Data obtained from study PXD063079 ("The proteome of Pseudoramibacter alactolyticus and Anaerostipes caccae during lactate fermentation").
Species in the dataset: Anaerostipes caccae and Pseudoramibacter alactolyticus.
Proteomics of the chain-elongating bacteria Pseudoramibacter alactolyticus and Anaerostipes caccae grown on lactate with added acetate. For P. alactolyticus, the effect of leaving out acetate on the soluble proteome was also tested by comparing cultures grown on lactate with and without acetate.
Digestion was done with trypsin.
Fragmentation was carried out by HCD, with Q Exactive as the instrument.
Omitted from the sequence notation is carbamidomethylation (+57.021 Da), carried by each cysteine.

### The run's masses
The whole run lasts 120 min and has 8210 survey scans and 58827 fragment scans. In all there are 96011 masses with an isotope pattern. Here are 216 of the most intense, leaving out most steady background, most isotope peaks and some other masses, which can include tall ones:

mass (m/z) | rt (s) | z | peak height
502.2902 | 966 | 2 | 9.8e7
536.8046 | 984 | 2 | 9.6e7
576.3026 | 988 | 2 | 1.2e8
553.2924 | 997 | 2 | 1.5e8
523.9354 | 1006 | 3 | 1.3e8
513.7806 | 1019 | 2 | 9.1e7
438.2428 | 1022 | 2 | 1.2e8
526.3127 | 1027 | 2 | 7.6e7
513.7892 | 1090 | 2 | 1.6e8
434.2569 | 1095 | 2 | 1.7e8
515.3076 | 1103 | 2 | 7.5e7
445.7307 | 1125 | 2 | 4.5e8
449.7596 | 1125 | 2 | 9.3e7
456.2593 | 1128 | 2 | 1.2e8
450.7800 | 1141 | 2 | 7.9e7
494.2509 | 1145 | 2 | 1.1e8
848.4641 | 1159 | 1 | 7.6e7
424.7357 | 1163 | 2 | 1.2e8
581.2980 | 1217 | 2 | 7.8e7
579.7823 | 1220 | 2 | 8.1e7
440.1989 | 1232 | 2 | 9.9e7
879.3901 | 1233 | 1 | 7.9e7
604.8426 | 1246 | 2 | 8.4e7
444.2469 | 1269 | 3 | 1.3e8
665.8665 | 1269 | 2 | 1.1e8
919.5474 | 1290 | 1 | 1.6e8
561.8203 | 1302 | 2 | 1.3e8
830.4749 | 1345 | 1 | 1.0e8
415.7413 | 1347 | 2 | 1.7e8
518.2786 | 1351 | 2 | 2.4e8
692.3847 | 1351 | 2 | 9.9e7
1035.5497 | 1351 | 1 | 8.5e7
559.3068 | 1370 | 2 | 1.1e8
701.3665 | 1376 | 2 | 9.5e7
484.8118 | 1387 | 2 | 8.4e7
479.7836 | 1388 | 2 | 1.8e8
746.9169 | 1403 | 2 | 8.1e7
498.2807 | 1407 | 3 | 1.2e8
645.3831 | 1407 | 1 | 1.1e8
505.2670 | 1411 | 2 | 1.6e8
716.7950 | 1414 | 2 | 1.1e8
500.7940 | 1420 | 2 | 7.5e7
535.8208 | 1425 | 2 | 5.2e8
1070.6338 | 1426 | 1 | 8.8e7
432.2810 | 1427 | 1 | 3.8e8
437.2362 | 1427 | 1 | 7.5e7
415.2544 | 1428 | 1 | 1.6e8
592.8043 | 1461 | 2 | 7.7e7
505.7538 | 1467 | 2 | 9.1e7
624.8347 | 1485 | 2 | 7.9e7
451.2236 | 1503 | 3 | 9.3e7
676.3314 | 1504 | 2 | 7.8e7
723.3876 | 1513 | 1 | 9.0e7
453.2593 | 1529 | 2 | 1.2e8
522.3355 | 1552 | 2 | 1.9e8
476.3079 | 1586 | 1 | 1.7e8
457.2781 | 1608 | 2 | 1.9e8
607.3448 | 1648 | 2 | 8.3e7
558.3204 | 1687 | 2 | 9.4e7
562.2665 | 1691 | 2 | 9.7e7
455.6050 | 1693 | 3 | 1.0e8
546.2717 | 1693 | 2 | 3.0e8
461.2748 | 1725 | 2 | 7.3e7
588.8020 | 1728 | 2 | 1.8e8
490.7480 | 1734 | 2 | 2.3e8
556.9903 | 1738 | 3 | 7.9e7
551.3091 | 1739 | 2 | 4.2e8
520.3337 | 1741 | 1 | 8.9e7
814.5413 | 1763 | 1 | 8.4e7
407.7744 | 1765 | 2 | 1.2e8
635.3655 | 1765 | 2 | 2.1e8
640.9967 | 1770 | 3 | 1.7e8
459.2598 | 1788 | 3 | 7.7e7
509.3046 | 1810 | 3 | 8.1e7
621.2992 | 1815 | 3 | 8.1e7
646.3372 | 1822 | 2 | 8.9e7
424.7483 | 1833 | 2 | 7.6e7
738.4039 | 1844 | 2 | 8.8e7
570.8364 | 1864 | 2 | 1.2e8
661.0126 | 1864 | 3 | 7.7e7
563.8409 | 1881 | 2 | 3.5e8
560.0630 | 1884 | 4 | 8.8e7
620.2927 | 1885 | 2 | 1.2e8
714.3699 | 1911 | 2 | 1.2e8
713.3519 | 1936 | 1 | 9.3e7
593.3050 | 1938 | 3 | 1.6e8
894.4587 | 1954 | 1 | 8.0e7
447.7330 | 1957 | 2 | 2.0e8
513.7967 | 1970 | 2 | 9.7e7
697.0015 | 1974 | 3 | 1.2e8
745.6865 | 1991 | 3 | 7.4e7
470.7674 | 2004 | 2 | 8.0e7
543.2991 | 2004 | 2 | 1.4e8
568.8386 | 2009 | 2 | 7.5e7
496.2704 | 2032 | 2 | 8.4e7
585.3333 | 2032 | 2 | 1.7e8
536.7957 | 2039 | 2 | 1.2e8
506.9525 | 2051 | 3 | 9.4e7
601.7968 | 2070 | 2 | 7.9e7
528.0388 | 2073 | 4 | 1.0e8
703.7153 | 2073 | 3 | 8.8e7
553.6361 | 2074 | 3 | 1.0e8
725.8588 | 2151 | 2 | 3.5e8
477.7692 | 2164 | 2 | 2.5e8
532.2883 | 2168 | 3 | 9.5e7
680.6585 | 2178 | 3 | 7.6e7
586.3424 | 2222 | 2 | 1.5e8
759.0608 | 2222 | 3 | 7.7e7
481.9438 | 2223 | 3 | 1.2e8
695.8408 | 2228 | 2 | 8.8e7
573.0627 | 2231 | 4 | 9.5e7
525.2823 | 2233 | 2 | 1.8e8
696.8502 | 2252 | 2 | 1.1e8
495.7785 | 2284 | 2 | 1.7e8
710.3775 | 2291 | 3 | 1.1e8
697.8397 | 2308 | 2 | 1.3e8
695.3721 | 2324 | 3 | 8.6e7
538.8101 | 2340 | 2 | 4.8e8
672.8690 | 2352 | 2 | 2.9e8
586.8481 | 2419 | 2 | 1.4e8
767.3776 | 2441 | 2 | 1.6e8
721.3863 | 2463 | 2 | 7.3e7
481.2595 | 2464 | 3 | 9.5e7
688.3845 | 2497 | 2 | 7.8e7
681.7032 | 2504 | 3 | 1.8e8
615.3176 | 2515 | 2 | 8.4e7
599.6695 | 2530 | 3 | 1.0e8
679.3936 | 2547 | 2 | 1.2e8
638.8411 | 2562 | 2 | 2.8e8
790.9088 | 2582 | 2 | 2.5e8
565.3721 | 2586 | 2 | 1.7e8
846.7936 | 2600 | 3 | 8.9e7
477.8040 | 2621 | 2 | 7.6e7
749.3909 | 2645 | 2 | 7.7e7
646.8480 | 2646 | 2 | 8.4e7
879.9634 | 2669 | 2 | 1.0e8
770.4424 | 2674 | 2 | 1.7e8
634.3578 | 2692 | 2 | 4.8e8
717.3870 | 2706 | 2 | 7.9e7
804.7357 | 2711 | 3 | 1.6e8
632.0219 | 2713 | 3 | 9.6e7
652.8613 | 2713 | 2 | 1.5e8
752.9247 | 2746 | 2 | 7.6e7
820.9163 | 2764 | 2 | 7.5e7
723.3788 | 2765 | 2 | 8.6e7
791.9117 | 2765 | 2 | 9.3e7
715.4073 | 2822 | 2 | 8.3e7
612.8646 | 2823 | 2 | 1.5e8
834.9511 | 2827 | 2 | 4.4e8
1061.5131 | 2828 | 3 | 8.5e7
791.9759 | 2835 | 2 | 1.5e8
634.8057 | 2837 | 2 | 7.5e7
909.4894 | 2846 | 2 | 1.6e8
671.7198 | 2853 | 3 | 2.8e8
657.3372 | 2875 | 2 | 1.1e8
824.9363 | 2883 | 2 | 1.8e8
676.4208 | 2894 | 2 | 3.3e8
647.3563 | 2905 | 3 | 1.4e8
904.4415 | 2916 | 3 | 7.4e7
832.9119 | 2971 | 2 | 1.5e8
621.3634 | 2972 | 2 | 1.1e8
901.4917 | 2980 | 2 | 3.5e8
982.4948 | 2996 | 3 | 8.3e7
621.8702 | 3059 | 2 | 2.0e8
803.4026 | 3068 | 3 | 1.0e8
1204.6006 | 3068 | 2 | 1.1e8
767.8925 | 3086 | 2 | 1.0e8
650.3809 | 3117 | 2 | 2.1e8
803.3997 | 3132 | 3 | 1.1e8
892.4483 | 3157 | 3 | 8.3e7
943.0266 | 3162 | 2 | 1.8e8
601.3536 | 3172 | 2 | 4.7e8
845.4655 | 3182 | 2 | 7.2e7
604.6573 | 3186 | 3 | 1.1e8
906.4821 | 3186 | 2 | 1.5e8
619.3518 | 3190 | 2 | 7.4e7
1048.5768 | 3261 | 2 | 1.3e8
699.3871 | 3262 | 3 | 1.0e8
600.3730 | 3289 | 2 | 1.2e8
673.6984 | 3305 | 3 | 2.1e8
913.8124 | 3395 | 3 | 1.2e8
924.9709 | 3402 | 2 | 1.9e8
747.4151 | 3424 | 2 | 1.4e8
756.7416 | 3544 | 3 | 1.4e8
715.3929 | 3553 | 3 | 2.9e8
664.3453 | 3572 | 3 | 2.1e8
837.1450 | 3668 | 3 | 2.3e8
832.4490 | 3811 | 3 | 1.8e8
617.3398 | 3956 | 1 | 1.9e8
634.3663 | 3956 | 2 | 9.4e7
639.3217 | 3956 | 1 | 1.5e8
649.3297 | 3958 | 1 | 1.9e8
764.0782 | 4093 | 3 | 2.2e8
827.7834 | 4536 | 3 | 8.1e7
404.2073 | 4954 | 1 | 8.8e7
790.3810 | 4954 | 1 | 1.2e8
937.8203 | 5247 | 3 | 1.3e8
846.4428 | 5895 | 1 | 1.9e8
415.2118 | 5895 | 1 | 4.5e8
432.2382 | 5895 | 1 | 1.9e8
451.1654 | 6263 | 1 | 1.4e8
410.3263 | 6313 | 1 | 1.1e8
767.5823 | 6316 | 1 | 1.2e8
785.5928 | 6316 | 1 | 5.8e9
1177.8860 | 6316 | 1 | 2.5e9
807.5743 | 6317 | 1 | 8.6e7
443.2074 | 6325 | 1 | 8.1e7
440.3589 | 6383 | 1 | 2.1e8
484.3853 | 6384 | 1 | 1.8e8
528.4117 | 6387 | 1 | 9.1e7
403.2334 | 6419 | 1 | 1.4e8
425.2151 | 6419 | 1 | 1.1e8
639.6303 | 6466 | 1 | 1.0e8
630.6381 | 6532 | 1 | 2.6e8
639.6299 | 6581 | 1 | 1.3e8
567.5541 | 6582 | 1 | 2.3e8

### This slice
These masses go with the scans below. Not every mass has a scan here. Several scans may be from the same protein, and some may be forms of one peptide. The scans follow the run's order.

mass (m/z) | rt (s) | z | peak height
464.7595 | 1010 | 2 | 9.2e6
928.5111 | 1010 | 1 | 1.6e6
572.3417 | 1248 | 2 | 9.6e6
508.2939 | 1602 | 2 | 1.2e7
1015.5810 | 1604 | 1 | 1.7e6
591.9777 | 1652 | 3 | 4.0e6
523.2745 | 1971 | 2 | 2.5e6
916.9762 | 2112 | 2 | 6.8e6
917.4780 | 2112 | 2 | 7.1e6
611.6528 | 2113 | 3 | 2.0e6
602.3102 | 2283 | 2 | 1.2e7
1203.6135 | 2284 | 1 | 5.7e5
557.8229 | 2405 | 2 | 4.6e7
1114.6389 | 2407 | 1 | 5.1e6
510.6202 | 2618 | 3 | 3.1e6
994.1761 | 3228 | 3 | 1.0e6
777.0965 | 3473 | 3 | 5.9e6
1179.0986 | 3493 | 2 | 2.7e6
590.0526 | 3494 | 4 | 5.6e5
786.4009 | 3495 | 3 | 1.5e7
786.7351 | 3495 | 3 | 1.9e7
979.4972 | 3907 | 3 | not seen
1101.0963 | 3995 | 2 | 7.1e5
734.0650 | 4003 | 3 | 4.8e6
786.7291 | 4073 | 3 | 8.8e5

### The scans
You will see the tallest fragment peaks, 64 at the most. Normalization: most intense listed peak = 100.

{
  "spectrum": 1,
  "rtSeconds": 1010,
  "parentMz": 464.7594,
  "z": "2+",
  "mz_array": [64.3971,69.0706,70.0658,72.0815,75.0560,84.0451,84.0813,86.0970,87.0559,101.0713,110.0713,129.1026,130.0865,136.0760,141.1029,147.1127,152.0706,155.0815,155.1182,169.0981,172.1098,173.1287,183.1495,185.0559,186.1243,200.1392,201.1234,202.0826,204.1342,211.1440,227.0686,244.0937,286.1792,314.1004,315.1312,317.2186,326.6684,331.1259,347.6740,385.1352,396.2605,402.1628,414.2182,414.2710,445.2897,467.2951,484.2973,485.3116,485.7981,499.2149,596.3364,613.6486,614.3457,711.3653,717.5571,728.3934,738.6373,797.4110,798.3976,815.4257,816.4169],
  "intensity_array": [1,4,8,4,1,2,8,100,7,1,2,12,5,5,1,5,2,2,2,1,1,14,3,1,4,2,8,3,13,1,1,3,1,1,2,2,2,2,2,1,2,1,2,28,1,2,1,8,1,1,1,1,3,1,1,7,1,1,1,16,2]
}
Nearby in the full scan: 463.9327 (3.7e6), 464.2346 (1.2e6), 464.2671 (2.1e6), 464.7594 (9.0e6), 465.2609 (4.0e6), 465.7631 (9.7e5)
Assignment: ISNEAPIGK
Match probability: 0.99
Labelled peaks: 147.1127 y1 | 204.1342 y2 | 317.2186 y3 | 414.2710 y4 | 485.3116 y5 | 614.3457 y6 | 728.3934 y7 | 815.4257 y8 | 201.1234 b2 | 129.1026 y1-H2O | 130.0865 y1-NH3 | 186.1243 y2-H2O | 396.2605 y4-H2O | 596.3364 y6-H2O | 711.3653 y7-NH3 | 797.4110 y8-H2O | 798.3976 y8-NH3 | 173.1287 a2 | 141.1029 internal AP-CO | 169.0981 internal AP | 183.1495 internal PI-CO | 202.0826 internal SN | 211.1440 internal PI | 244.0937 internal NE | 315.1312 internal NEA | 331.1259 internal SNE | 402.1628 internal SNEA | 70.0658 P immonium | 84.0451 E-H2O immonium | 84.0813 K-NH3 immonium | 86.0970 L/I immonium | 87.0559 N immonium

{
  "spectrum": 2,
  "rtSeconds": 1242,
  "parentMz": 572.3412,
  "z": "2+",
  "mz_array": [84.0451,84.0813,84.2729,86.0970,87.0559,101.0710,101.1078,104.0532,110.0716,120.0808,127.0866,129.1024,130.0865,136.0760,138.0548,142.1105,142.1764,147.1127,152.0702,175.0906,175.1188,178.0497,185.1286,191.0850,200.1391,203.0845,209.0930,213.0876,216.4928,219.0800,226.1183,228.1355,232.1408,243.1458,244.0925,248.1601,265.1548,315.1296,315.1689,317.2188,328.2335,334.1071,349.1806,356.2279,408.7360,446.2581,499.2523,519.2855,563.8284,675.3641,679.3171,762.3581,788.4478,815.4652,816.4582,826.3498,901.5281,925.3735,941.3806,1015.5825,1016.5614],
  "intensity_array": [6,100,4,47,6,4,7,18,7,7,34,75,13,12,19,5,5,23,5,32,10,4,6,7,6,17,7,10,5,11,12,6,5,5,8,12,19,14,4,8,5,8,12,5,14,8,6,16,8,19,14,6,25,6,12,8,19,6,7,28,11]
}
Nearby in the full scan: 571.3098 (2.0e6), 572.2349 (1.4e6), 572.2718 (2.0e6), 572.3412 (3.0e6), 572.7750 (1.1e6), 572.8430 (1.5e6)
Assignment: KNILTQEGLK
Match probability: 0.99
Labelled peaks: 147.1127 y1 | 317.2188 y3 | 446.2581 y4 | 675.3641 y6 | 788.4478 y7 | 901.5281 y8 | 1015.5825 y9 | 243.1458 b2 | 356.2279 b3 | 129.1024 y1-H2O | 130.0865 y1-NH3 | 226.1183 b2-NH3 | 101.1078 a1 | 328.2335 a3 | 563.8284 precursor-NH3++ | 315.1296 internal QEG | 84.0451 E-H2O immonium | 84.0813 K-NH3 immonium | 86.0970 L/I immonium | 87.0559 N immonium | 101.0710 Q immonium

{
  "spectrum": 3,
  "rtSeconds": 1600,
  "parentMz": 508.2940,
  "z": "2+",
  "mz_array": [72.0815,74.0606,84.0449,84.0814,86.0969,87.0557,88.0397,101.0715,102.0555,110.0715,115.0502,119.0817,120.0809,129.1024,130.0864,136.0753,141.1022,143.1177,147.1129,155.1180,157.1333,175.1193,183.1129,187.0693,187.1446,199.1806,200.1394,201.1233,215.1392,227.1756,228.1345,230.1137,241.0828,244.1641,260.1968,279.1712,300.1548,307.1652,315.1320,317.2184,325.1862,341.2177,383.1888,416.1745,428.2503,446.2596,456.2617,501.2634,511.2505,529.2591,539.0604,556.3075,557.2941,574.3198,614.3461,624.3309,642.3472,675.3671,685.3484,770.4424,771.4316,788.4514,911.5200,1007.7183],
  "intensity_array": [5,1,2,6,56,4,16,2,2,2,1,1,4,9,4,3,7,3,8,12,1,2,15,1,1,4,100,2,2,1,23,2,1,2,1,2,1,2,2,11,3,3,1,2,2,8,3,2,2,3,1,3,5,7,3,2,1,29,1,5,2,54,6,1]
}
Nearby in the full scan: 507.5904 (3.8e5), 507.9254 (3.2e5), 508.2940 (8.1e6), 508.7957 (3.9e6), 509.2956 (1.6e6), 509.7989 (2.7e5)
Relative to scan 2, this peptide measures about 128.09 Da lighter. Shared peaks include that scan's y1, y3, y4, y6 and y7. Shifted by that mass: scan 2's b3 to 228.1345 (b2 here).
Assignment: NILTQEGLK
Match probability: 0.99
Labelled peaks: 147.1129 y1 | 260.1968 y2 | 317.2184 y3 | 446.2596 y4 | 574.3198 y5 | 675.3671 y6 | 788.4514 y7 | 228.1345 b2 | 341.2177 b3 | 129.1024 y1-H2O | 130.0864 y1-NH3 | 428.2503 y4-H2O | 556.3075 y5-H2O | 557.2941 y5-NH3 | 770.4424 y7-H2O | 771.4316 y7-NH3 | 87.0557 a1 | 200.1394 a2 | 187.0693 internal EG | 187.1446 internal LT-CO | 199.1806 internal IL-CO | 215.1392 internal LT | 227.1756 internal IL | 230.1137 internal TQ | 300.1548 internal EGL | 315.1320 internal QEG | 416.1745 internal TQEG | 74.0606 T immonium | 84.0449 E-H2O immonium | 84.0814 K-NH3 immonium | 86.0969 L/I immonium | 101.0715 Q immonium | 102.0555 E immonium

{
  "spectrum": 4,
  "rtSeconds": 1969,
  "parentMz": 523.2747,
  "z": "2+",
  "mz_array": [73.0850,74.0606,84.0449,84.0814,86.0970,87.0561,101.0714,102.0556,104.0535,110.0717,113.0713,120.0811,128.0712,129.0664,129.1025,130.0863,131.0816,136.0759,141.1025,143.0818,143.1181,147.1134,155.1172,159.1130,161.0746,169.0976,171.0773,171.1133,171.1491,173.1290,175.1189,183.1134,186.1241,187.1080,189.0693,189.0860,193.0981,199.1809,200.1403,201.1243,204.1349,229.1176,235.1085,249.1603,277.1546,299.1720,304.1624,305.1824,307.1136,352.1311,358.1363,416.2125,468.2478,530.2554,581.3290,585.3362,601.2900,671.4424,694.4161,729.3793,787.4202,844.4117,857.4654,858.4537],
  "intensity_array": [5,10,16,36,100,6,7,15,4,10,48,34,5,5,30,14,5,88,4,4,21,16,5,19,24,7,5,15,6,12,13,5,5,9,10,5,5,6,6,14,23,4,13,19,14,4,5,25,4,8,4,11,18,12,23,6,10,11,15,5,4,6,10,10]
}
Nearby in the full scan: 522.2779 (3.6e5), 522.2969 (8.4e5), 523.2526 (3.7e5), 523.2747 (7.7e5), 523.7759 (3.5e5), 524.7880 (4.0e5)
Assignment: GMYILYTGK
Match probability: 0.99
Labelled peaks: 147.1134 y1 | 204.1349 y2 | 305.1824 y3 | 468.2478 y4 | 581.3290 y5 | 694.4161 y6 | 857.4654 y7 | 189.0693 b2 | 352.1311 b3 | 129.1025 y1-H2O | 130.0863 y1-NH3 | 186.1241 y2-H2O | 187.1080 y2-NH3 | 161.0746 a2 | 249.1603 internal YI-CO | 277.1546 internal YI | 74.0606 T immonium | 84.0814 K-NH3 immonium | 86.0970 L/I immonium | 104.0535 M immonium | 136.0759 Y immonium

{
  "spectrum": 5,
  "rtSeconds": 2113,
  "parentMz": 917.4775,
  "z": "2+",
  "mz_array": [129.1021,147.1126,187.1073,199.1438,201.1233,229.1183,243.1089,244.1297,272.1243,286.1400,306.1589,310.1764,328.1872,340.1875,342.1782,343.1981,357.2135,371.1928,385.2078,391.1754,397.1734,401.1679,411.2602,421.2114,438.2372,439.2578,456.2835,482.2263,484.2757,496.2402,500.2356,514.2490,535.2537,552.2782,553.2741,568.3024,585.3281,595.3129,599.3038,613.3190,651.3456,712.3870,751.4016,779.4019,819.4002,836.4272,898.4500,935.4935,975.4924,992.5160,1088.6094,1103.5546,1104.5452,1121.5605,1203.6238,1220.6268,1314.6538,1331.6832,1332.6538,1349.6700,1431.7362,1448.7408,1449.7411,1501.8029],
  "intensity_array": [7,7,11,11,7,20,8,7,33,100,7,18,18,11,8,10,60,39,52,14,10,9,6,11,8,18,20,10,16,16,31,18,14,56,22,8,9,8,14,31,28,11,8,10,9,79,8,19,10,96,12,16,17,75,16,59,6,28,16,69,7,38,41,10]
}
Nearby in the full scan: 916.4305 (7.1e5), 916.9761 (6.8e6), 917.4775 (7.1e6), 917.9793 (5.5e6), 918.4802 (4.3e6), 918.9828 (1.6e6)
Assignment: IGDVVEVEGVGQVNQYK via the M+1 peak
Match probability: 0.99
Labelled peaks: 147.1126 y1 | 310.1764 y2 | 438.2372 y3 | 552.2782 y4 | 651.3456 y5 | 779.4019 y6 | 836.4272 y7 | 935.4935 y8 | 992.5160 y9 | 1121.5605 y10 | 1220.6268 y11 | 1349.6700 y12 | 1448.7408 y13 | 286.1400 b3 | 385.2078 b4 | 484.2757 b5 | 613.3190 b6 | 712.3870 b7 | 898.4500 b9 | 129.1021 y1-H2O | 421.2114 y3-NH3 | 535.2537 y4-NH3 | 819.4002 y7-NH3 | 975.4924 y9-NH3 | 1103.5546 y10-H2O | 1332.6538 y12-NH3 | 595.3129 b6-H2O | 357.2135 a4 | 456.2835 a5 | 585.3281 a6 | 199.1438 internal VV | 201.1233 internal VE-CO | 229.1183 internal VE | 243.1089 internal NQ | 272.1243 internal GDV | 328.1872 internal VVE | 342.1782 internal QVN | 371.1928 internal GDVV | 1449.7411 y13 M+1

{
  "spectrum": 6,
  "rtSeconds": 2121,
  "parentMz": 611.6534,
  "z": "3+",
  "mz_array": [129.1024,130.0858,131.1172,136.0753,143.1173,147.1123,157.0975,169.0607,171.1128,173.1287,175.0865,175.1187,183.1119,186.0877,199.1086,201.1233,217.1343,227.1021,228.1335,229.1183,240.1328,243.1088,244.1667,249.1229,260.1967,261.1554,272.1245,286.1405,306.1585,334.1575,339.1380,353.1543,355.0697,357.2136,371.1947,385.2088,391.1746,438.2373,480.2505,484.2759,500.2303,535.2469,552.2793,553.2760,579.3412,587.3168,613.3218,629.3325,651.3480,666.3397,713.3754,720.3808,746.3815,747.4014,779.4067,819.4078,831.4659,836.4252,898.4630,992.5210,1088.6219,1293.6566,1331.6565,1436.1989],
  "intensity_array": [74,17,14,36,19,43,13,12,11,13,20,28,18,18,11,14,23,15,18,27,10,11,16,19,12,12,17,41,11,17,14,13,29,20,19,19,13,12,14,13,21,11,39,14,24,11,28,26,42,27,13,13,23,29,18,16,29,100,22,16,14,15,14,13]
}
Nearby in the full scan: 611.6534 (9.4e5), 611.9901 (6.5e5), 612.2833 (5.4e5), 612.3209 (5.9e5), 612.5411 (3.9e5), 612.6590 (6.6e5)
Assignment: IGDVVEVEGVGQVNQYK
Match probability: 0.99
Labelled peaks: 147.1123 y1 | 438.2373 y3 | 552.2793 y4 | 651.3480 y5 | 779.4067 y6 | 836.4252 y7 | 992.5210 y9 | 171.1128 b2 | 286.1405 b3 | 385.2088 b4 | 484.2759 b5 | 613.3218 b6 | 898.4630 b9 | 129.1024 y1-H2O | 130.0858 y1-NH3 | 535.2469 y4-NH3 | 819.4078 y7-NH3 | 1331.6565 y12-H2O | 666.3397 y12-H2O++ | 143.1173 a2 | 357.2136 a4 | 157.0975 internal GV | 186.0877 internal GQ | 201.1233 internal VE-CO | 228.1335 internal QV | 229.1183 internal VE | 243.1088 internal NQ | 272.1245 internal GDV | 371.1947 internal GDVV | 136.0753 Y immonium

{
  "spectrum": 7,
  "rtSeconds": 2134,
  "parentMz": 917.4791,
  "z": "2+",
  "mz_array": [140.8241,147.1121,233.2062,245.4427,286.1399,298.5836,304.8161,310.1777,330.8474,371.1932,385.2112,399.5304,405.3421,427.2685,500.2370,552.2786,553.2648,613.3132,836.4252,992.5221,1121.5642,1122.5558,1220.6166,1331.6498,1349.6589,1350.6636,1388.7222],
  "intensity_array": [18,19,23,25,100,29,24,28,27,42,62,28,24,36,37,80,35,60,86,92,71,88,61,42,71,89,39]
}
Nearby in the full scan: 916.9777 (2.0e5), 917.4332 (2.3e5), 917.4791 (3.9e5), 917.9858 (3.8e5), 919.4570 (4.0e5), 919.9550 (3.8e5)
Assignment: IGDVVEVEGVGQVNQYK via the M+1 peak
Match probability: 0.99
Labelled peaks: 147.1121 y1 | 310.1777 y2 | 552.2786 y4 | 836.4252 y7 | 992.5221 y9 | 1121.5642 y10 | 1220.6166 y11 | 1349.6589 y12 | 286.1399 b3 | 385.2112 b4 | 613.3132 b6 | 1331.6498 y12-H2O | 371.1932 internal GDVV | 1350.6636 y12 M+1

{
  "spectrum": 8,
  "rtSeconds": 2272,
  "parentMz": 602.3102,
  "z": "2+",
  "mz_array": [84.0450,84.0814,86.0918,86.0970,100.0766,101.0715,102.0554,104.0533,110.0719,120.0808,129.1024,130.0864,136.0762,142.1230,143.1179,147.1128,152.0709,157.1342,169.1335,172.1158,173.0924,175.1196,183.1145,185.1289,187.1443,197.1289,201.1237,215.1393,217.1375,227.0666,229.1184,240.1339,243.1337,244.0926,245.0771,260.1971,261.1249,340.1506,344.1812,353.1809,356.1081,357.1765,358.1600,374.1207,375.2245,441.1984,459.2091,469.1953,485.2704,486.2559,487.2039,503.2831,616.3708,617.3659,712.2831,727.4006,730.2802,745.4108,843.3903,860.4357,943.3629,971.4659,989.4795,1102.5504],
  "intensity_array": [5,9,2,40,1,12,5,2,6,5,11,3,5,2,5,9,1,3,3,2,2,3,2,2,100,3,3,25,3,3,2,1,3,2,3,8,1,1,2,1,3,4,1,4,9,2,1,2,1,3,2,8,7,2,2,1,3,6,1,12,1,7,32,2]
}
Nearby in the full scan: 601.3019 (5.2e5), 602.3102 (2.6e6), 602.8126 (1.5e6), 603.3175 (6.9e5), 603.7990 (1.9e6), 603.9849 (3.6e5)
Assignment: TLEDELQDLK
Match probability: 0.99
Labelled peaks: 147.1128 y1 | 260.1971 y2 | 375.2245 y3 | 503.2831 y4 | 616.3708 y5 | 745.4108 y6 | 860.4357 y7 | 989.4795 y8 | 215.1393 b2 | 344.1812 b3 | 459.2091 b4 | 129.1024 y1-H2O | 130.0864 y1-NH3 | 485.2704 y4-H2O | 486.2559 y4-NH3 | 727.4006 y6-H2O | 971.4659 y8-H2O | 197.1289 b2-H2O | 441.1984 b4-H2O | 187.1443 a2 | 201.1237 internal DL-CO | 227.0666 internal ED-H2O | 229.1184 internal DL | 243.1337 internal LE | 244.0926 internal QD | 245.0771 internal ED | 340.1506 internal LED-H2O | 356.1081 internal EDE-H2O | 357.1765 internal LQD | 358.1600 internal LED | 374.1207 internal EDE | 487.2039 internal LEDE | 84.0450 E-H2O immonium | 84.0814 K-NH3 immonium | 86.0970 L/I immonium | 101.0715 Q immonium | 102.0554 E immonium

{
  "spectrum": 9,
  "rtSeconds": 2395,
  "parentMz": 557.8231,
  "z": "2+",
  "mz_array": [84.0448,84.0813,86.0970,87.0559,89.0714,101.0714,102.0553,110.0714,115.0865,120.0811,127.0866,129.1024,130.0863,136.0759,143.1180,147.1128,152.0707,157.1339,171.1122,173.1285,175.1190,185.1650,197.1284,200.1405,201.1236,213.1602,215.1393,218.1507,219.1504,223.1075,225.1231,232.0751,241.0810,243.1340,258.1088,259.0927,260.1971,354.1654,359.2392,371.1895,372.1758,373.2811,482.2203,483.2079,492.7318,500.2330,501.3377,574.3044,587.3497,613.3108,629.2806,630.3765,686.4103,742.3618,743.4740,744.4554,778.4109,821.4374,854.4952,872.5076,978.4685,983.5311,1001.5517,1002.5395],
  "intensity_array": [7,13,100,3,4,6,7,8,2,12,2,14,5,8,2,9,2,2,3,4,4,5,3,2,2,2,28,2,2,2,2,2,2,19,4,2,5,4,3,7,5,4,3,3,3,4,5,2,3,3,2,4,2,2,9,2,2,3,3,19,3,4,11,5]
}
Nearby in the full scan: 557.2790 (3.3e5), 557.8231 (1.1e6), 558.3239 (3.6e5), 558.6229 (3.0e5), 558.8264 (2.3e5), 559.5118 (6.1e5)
Assignment: IEELEQILK
Match probability: 0.99
Labelled peaks: 147.1128 y1 | 260.1971 y2 | 373.2811 y3 | 501.3377 y4 | 630.3765 y5 | 872.5076 y7 | 1001.5517 y8 | 243.1340 b2 | 372.1758 b3 | 742.3618 b6 | 129.1024 y1-H2O | 130.0863 y1-NH3 | 854.4952 y7-H2O | 225.1231 b2-H2O | 354.1654 b3-H2O | 215.1393 a2 | 241.0810 internal EE-H2O | 258.1088 internal EQ | 259.0927 internal EE | 371.1895 internal LEQ | 500.2330 internal ELEQ | 84.0448 E-H2O immonium | 84.0813 K-NH3 immonium | 86.0970 L/I immonium | 101.0714 Q immonium | 102.0553 E immonium

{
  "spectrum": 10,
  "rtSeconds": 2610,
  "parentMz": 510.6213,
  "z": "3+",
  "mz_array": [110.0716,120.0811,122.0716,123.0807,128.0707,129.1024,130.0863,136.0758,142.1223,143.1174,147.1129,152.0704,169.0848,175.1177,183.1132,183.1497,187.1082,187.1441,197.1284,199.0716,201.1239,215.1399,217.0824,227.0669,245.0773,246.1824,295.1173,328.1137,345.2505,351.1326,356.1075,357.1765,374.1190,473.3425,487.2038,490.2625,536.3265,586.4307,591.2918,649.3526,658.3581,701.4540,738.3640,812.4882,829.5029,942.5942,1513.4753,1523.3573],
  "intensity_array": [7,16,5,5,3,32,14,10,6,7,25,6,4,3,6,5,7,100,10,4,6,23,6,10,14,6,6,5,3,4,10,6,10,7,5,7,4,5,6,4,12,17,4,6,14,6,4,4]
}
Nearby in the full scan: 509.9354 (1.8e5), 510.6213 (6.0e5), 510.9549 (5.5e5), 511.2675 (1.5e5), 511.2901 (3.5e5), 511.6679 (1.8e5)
Against scan 8, the neutral mass is about 326.24 Da heavier. Shared peaks include scan 8's b2 and y1. Moved by the same mass: that scan's y2 to 586.4307 (y5 here), y3 to 701.4540 (y6 here), y4 to 829.5029 (y7 here), y5 to 942.5942 (y8 here).
Assignment: TLEDELQDLKVVK
Match probability: 0.99
Labelled peaks: 147.1129 y1 | 246.1824 y2 | 345.2505 y3 | 473.3425 y4 | 586.4307 y5 | 701.4540 y6 | 829.5029 y7 | 942.5942 y8 | 536.3265 y9++ | 658.3581 y11++ | 215.1399 b2 | 129.1024 y1-H2O | 130.0863 y1-NH3 | 812.4882 y7-NH3 | 649.3526 y11-H2O++ | 197.1284 b2-H2O | 187.1441 a2 | 217.0824 internal ED-CO | 227.0669 internal ED-H2O | 245.0773 internal ED | 356.1075 internal EDE-H2O | 357.1765 internal LQD | 374.1190 internal EDE | 487.2038 internal LEDE

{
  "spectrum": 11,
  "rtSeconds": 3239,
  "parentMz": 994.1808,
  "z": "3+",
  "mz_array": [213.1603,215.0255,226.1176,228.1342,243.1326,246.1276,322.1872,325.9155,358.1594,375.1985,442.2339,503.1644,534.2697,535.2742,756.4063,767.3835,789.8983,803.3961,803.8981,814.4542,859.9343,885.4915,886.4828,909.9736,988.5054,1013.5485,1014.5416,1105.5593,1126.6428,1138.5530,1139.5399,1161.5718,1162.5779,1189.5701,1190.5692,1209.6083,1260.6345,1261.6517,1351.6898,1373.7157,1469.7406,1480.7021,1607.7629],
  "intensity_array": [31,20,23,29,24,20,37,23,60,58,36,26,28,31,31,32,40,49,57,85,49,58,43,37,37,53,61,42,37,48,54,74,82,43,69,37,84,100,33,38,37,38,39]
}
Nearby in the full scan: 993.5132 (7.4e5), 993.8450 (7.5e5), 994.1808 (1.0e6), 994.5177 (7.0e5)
Assignment: LEDLTFKEEVTYHIVGSTEADILNNK via the M+2 peak
Match probability: 0.90
Labelled peaks: 375.1985 y3 | 1161.5718 y11 | 1260.6345 y12 | 1373.7157 y13 | 243.1326 b2 | 358.1594 b3 | 803.3961 b13++ | 859.9343 b14++ | 1189.5701 b21++ | 803.8981 b13++ M+1 | 1162.5779 y11 M+1

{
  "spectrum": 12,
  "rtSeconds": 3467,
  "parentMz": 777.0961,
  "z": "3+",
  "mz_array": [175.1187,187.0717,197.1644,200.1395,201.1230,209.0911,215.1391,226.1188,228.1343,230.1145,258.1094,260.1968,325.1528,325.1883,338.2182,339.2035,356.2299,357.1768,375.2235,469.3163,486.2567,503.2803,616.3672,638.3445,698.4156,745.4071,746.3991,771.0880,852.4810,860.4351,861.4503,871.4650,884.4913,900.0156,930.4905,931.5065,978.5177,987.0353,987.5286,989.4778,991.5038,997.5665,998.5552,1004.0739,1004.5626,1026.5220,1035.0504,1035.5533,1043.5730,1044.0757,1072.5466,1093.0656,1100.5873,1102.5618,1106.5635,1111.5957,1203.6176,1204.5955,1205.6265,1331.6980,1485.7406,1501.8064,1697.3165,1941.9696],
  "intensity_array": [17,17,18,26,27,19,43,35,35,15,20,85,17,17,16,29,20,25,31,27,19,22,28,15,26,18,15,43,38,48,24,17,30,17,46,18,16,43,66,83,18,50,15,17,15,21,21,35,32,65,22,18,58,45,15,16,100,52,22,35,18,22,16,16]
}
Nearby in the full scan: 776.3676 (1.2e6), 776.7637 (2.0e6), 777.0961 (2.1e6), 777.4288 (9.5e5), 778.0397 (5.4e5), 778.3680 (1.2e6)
Assignment: KNILTQEGLKTLEDELQDLK via the M+1 peak
Match probability: 0.99
Labelled peaks: 260.1968 y2 | 375.2235 y3 | 503.2803 y4 | 616.3672 y5 | 745.4071 y6 | 860.4351 y7 | 989.4778 y8 | 1102.5618 y9 | 1203.6176 y10 | 1331.6980 y11 | 1501.8064 y13 | 930.4905 y16++ | 987.0353 y17++ | 1043.5730 y18++ | 1100.5873 y19++ | 356.2299 b3 | 469.3163 b4 | 698.4156 b6 | 884.4913 b8 | 997.5665 b9 | 1035.0504 b18++ | 486.2567 y4-NH3 | 978.5177 y17-NH3++ | 226.1188 b2-NH3 | 338.2182 b3-H2O | 339.2035 b3-NH3 | 1026.5220 b18-NH3++ | 771.0880 precursor-NH3+++ | 187.0717 internal EG | 200.1395 internal NI-CO | 215.1391 internal LT | 228.1343 internal NI | 230.1145 internal TQ | 258.1094 internal QE | 357.1768 internal LQD | 987.5286 y17++ M+1 | 1035.5533 b18++ M+1 | 1044.0757 y18++ M+1

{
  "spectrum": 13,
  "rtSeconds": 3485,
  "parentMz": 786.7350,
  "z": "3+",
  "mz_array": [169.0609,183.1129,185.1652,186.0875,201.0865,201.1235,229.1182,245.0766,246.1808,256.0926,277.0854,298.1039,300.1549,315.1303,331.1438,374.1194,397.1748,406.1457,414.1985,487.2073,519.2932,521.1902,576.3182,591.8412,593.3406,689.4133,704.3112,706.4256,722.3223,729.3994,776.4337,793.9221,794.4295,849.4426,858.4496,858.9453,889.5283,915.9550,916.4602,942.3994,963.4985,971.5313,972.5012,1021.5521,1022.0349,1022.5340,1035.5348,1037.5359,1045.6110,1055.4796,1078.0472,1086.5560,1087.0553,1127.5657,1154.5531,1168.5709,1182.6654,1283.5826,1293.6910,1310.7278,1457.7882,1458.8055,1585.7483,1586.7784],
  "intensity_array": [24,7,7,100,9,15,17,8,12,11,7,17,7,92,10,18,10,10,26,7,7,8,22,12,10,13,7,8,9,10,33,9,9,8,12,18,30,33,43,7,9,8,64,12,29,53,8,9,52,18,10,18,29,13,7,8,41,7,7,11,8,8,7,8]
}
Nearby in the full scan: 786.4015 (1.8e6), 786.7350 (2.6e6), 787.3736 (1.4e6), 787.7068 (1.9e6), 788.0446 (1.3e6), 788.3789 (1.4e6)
Assignment: NAEVIDEEFQHGVISLGCLVK via the M+1 peak
Match probability: 0.99
Labelled peaks: 246.1808 y2 | 519.2932 y4 | 576.3182 y5 | 776.4337 y7 | 889.5283 y8 | 1045.6110 y10 | 1182.6654 y11 | 591.8412 y11++ | 1310.7278 y12 | 1457.7882 y13 | 729.3994 y13++ | 793.9221 y14++ | 858.4496 y15++ | 915.9550 y16++ | 972.5012 y17++ | 1022.0349 y18++ | 1086.5560 y19++ | 186.0875 b2 | 315.1303 b3 | 414.1985 b4 | 1293.6910 y12-NH3 | 849.4426 y15-H2O++ | 963.4985 y17-H2O++ | 1078.0472 y19-NH3++ | 169.0609 b2-NH3 | 298.1039 b3-NH3 | 397.1748 b4-NH3 | 183.1129 internal IS-H2O | 201.0865 internal AE | 201.1235 internal IS | 229.1182 internal EV | 245.0766 internal DE | 300.1549 internal AEV | 331.1438 internal LGC | 374.1194 internal DEE | 487.2073 internal IDEE | 521.1902 internal DEEF | 794.4295 y14++ M+1 | 858.9453 y15++ M+1 | 916.4602 y16++ M+1 | 1022.5340 y18++ M+1 | 1087.0553 y19++ M+1

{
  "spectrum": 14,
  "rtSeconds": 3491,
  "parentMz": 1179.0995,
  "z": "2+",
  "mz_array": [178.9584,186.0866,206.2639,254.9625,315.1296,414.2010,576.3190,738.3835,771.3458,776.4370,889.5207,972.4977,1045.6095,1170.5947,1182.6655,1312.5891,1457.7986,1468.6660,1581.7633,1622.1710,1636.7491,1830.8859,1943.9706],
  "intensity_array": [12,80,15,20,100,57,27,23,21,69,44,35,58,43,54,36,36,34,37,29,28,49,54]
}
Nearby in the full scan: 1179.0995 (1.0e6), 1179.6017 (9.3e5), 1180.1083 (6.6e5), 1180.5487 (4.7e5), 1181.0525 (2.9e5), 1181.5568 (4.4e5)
Assignment: NAEVIDEEFQHGVISLGCLVK
Match probability: 0.99
Labelled peaks: 576.3190 y5 | 776.4370 y7 | 889.5207 y8 | 1045.6095 y10 | 1182.6655 y11 | 1457.7986 y13 | 1830.8859 y16 | 1943.9706 y17 | 972.4977 y17++ | 186.0866 b2 | 315.1296 b3 | 414.2010 b4 | 771.3458 b7 | 1312.5891 b11 | 1468.6660 b13 | 1581.7633 b14 | 1170.5947 precursor-NH3++

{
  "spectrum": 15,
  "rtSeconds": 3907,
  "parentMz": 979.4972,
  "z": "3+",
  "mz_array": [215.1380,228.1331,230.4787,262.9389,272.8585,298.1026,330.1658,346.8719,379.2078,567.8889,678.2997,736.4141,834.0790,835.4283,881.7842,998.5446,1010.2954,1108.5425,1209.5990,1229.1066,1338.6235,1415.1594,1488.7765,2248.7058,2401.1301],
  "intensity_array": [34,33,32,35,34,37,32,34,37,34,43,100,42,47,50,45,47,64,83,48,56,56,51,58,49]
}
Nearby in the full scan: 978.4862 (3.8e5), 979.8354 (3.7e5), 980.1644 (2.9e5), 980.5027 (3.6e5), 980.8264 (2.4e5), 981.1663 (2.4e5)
Assignment: no peptide assigned

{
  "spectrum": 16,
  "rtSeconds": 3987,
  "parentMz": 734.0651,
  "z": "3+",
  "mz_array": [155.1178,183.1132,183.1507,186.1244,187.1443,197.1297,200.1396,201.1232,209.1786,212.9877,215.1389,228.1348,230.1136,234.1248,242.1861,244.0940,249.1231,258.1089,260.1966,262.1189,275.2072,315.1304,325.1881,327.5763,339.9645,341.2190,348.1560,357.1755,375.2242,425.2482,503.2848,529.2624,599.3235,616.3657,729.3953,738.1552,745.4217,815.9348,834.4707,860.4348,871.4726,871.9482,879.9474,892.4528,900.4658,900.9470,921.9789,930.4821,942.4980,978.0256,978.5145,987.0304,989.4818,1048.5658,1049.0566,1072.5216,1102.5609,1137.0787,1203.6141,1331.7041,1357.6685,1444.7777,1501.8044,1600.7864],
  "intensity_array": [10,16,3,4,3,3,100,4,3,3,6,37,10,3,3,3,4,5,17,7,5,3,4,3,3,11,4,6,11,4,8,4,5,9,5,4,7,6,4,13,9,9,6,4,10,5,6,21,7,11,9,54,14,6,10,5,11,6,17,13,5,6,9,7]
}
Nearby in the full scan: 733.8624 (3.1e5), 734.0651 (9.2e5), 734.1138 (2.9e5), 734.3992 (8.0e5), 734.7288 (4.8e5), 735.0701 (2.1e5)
Compared with scan 8, the neutral mass is about 996.57 Da heavier. Recurring here: that scan's y2, y3, y4, y5, y6, y7 and y8.
Assignment: NILTQEGLKTLEDELQDLK
Match probability: 0.99
Labelled peaks: 260.1966 y2 | 375.2242 y3 | 503.2848 y4 | 616.3657 y5 | 745.4217 y6 | 860.4348 y7 | 989.4818 y8 | 1102.5609 y9 | 1203.6141 y10 | 1331.7041 y11 | 1444.7777 y12 | 1501.8044 y13 | 815.9348 y14++ | 879.9474 y15++ | 930.4821 y16++ | 987.0304 y17++ | 228.1348 b2 | 341.2190 b3 | 242.1861 y2-H2O | 921.9789 y16-NH3++ | 978.0256 y17-H2O++ | 978.5145 y17-NH3++ | 200.1396 a2 | 187.1443 internal LT-CO | 197.1297 internal LT-H2O | 215.1389 internal LT | 230.1136 internal TQ | 244.0940 internal QD | 258.1089 internal QE | 315.1304 internal QEG | 357.1755 internal LQD

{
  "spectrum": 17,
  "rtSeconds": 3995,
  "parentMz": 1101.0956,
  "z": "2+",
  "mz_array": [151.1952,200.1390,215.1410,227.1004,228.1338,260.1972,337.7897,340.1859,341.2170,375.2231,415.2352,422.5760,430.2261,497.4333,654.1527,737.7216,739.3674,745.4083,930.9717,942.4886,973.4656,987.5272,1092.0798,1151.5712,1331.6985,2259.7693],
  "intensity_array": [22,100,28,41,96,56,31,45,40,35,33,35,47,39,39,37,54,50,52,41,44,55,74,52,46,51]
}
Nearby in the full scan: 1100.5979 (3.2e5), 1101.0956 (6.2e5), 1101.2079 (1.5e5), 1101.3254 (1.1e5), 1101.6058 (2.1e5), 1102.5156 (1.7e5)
Assignment: NILTQEGLKTLEDELQDLK via the M+1 peak
Match probability: 0.75
Competing matches: NILTQ(+0.98)EGLKTLEDELQDLK (prob. 0.15)
The extra dalton could be deamidation or an isotope peak.
Labelled peaks (top candidate): 260.1972 y2 | 375.2231 y3 | 745.4083 y6 | 1331.6985 y11 | 228.1338 b2 | 341.2170 b3 | 739.3674 b7-NH3 | 200.1390 a2 | 1092.0798 precursor-NH3++

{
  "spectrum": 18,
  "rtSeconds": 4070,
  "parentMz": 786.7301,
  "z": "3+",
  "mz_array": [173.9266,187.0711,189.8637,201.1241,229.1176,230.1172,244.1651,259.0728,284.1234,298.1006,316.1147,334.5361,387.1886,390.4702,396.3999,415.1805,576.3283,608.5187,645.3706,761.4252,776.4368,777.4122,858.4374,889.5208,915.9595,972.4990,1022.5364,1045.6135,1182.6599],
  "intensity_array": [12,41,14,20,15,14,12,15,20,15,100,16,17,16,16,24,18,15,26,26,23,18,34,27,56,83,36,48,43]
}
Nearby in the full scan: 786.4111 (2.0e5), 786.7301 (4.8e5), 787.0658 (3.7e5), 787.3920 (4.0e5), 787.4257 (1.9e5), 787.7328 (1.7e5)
Relative to scan 14, this peptide measures about 0.98 Da heavier. Recurring here: scan 14's y5, y7, y8, y10, y11 and y17++. Moved by the same mass: scan 14's b2 to 187.0711, b3 to 316.1147, b4 to 415.1805.
Assignment: N(+0.98)AEVIDEEFQHGVISLGCLVK
Match probability: 0.95
Labelled peaks: 576.3283 y5 | 776.4368 y7 | 889.5208 y8 | 1045.6135 y10 | 1182.6599 y11 | 858.4374 y15++ | 915.9595 y16++ | 972.4990 y17++ | 187.0711 b2 | 316.1147 b3 | 415.1805 b4 | 298.1006 b3-H2O | 387.1886 a4 | 201.1241 internal IS | 229.1176 internal EV

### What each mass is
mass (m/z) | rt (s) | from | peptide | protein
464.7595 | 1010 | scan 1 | ISNEAPIGK | greA
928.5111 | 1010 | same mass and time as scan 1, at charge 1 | ISNEAPIGK | greA
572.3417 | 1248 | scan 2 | KNILTQEGLK | greA
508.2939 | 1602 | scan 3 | NILTQEGLK | greA
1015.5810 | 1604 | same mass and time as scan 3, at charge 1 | NILTQEGLK | greA
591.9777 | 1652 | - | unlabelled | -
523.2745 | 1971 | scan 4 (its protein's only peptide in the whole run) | GMYILYTGK | YcxB-like C-terminal domain-containing protein (B0MH33) (rests on one peptide)
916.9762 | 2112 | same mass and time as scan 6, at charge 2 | IGDVVEVEGVGQVNQYK | greA
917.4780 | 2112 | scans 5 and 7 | IGDVVEVEGVGQVNQYK via the M+1 peak | greA
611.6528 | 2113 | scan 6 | IGDVVEVEGVGQVNQYK | greA
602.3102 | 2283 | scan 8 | TLEDELQDLK | greA
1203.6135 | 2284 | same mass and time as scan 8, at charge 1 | TLEDELQDLK | greA
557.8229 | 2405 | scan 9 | IEELEQILK | greA
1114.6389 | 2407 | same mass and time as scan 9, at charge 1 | IEELEQILK | greA
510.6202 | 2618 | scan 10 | TLEDELQDLKVVK | greA
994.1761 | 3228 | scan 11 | LEDLTFKEEVTYHIVGSTEADILNNK via the M+2 peak | greA
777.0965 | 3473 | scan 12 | KNILTQEGLKTLEDELQDLK via the M+1 peak | greA
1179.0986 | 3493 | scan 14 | NAEVIDEEFQHGVISLGCLVK | greA
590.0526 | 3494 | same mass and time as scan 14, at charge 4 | NAEVIDEEFQHGVISLGCLVK | greA
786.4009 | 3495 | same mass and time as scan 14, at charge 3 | NAEVIDEEFQHGVISLGCLVK | greA
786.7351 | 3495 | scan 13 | NAEVIDEEFQHGVISLGCLVK via the M+1 peak | greA
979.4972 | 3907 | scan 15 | unlabelled | -
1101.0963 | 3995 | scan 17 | NILTQEGLKTLEDELQDLK via the M+1 peak (uncertain) | greA
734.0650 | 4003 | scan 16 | NILTQEGLKTLEDELQDLK | greA
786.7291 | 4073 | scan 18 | N(+0.98)AEVIDEEFQHGVISLGCLVK | greA

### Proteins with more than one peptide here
- Scans 1, 2, 3, 5, 6, 7, 8, 9, 10, 11, 12, 13, 14, 16, 17 and 18: 11 peptides of Transcription elongation factor GreA (greA, B0M9C3, Anaerostipes caccae). These scans cover residues 6-28, 65-129 and 136-152 of its 159 residues.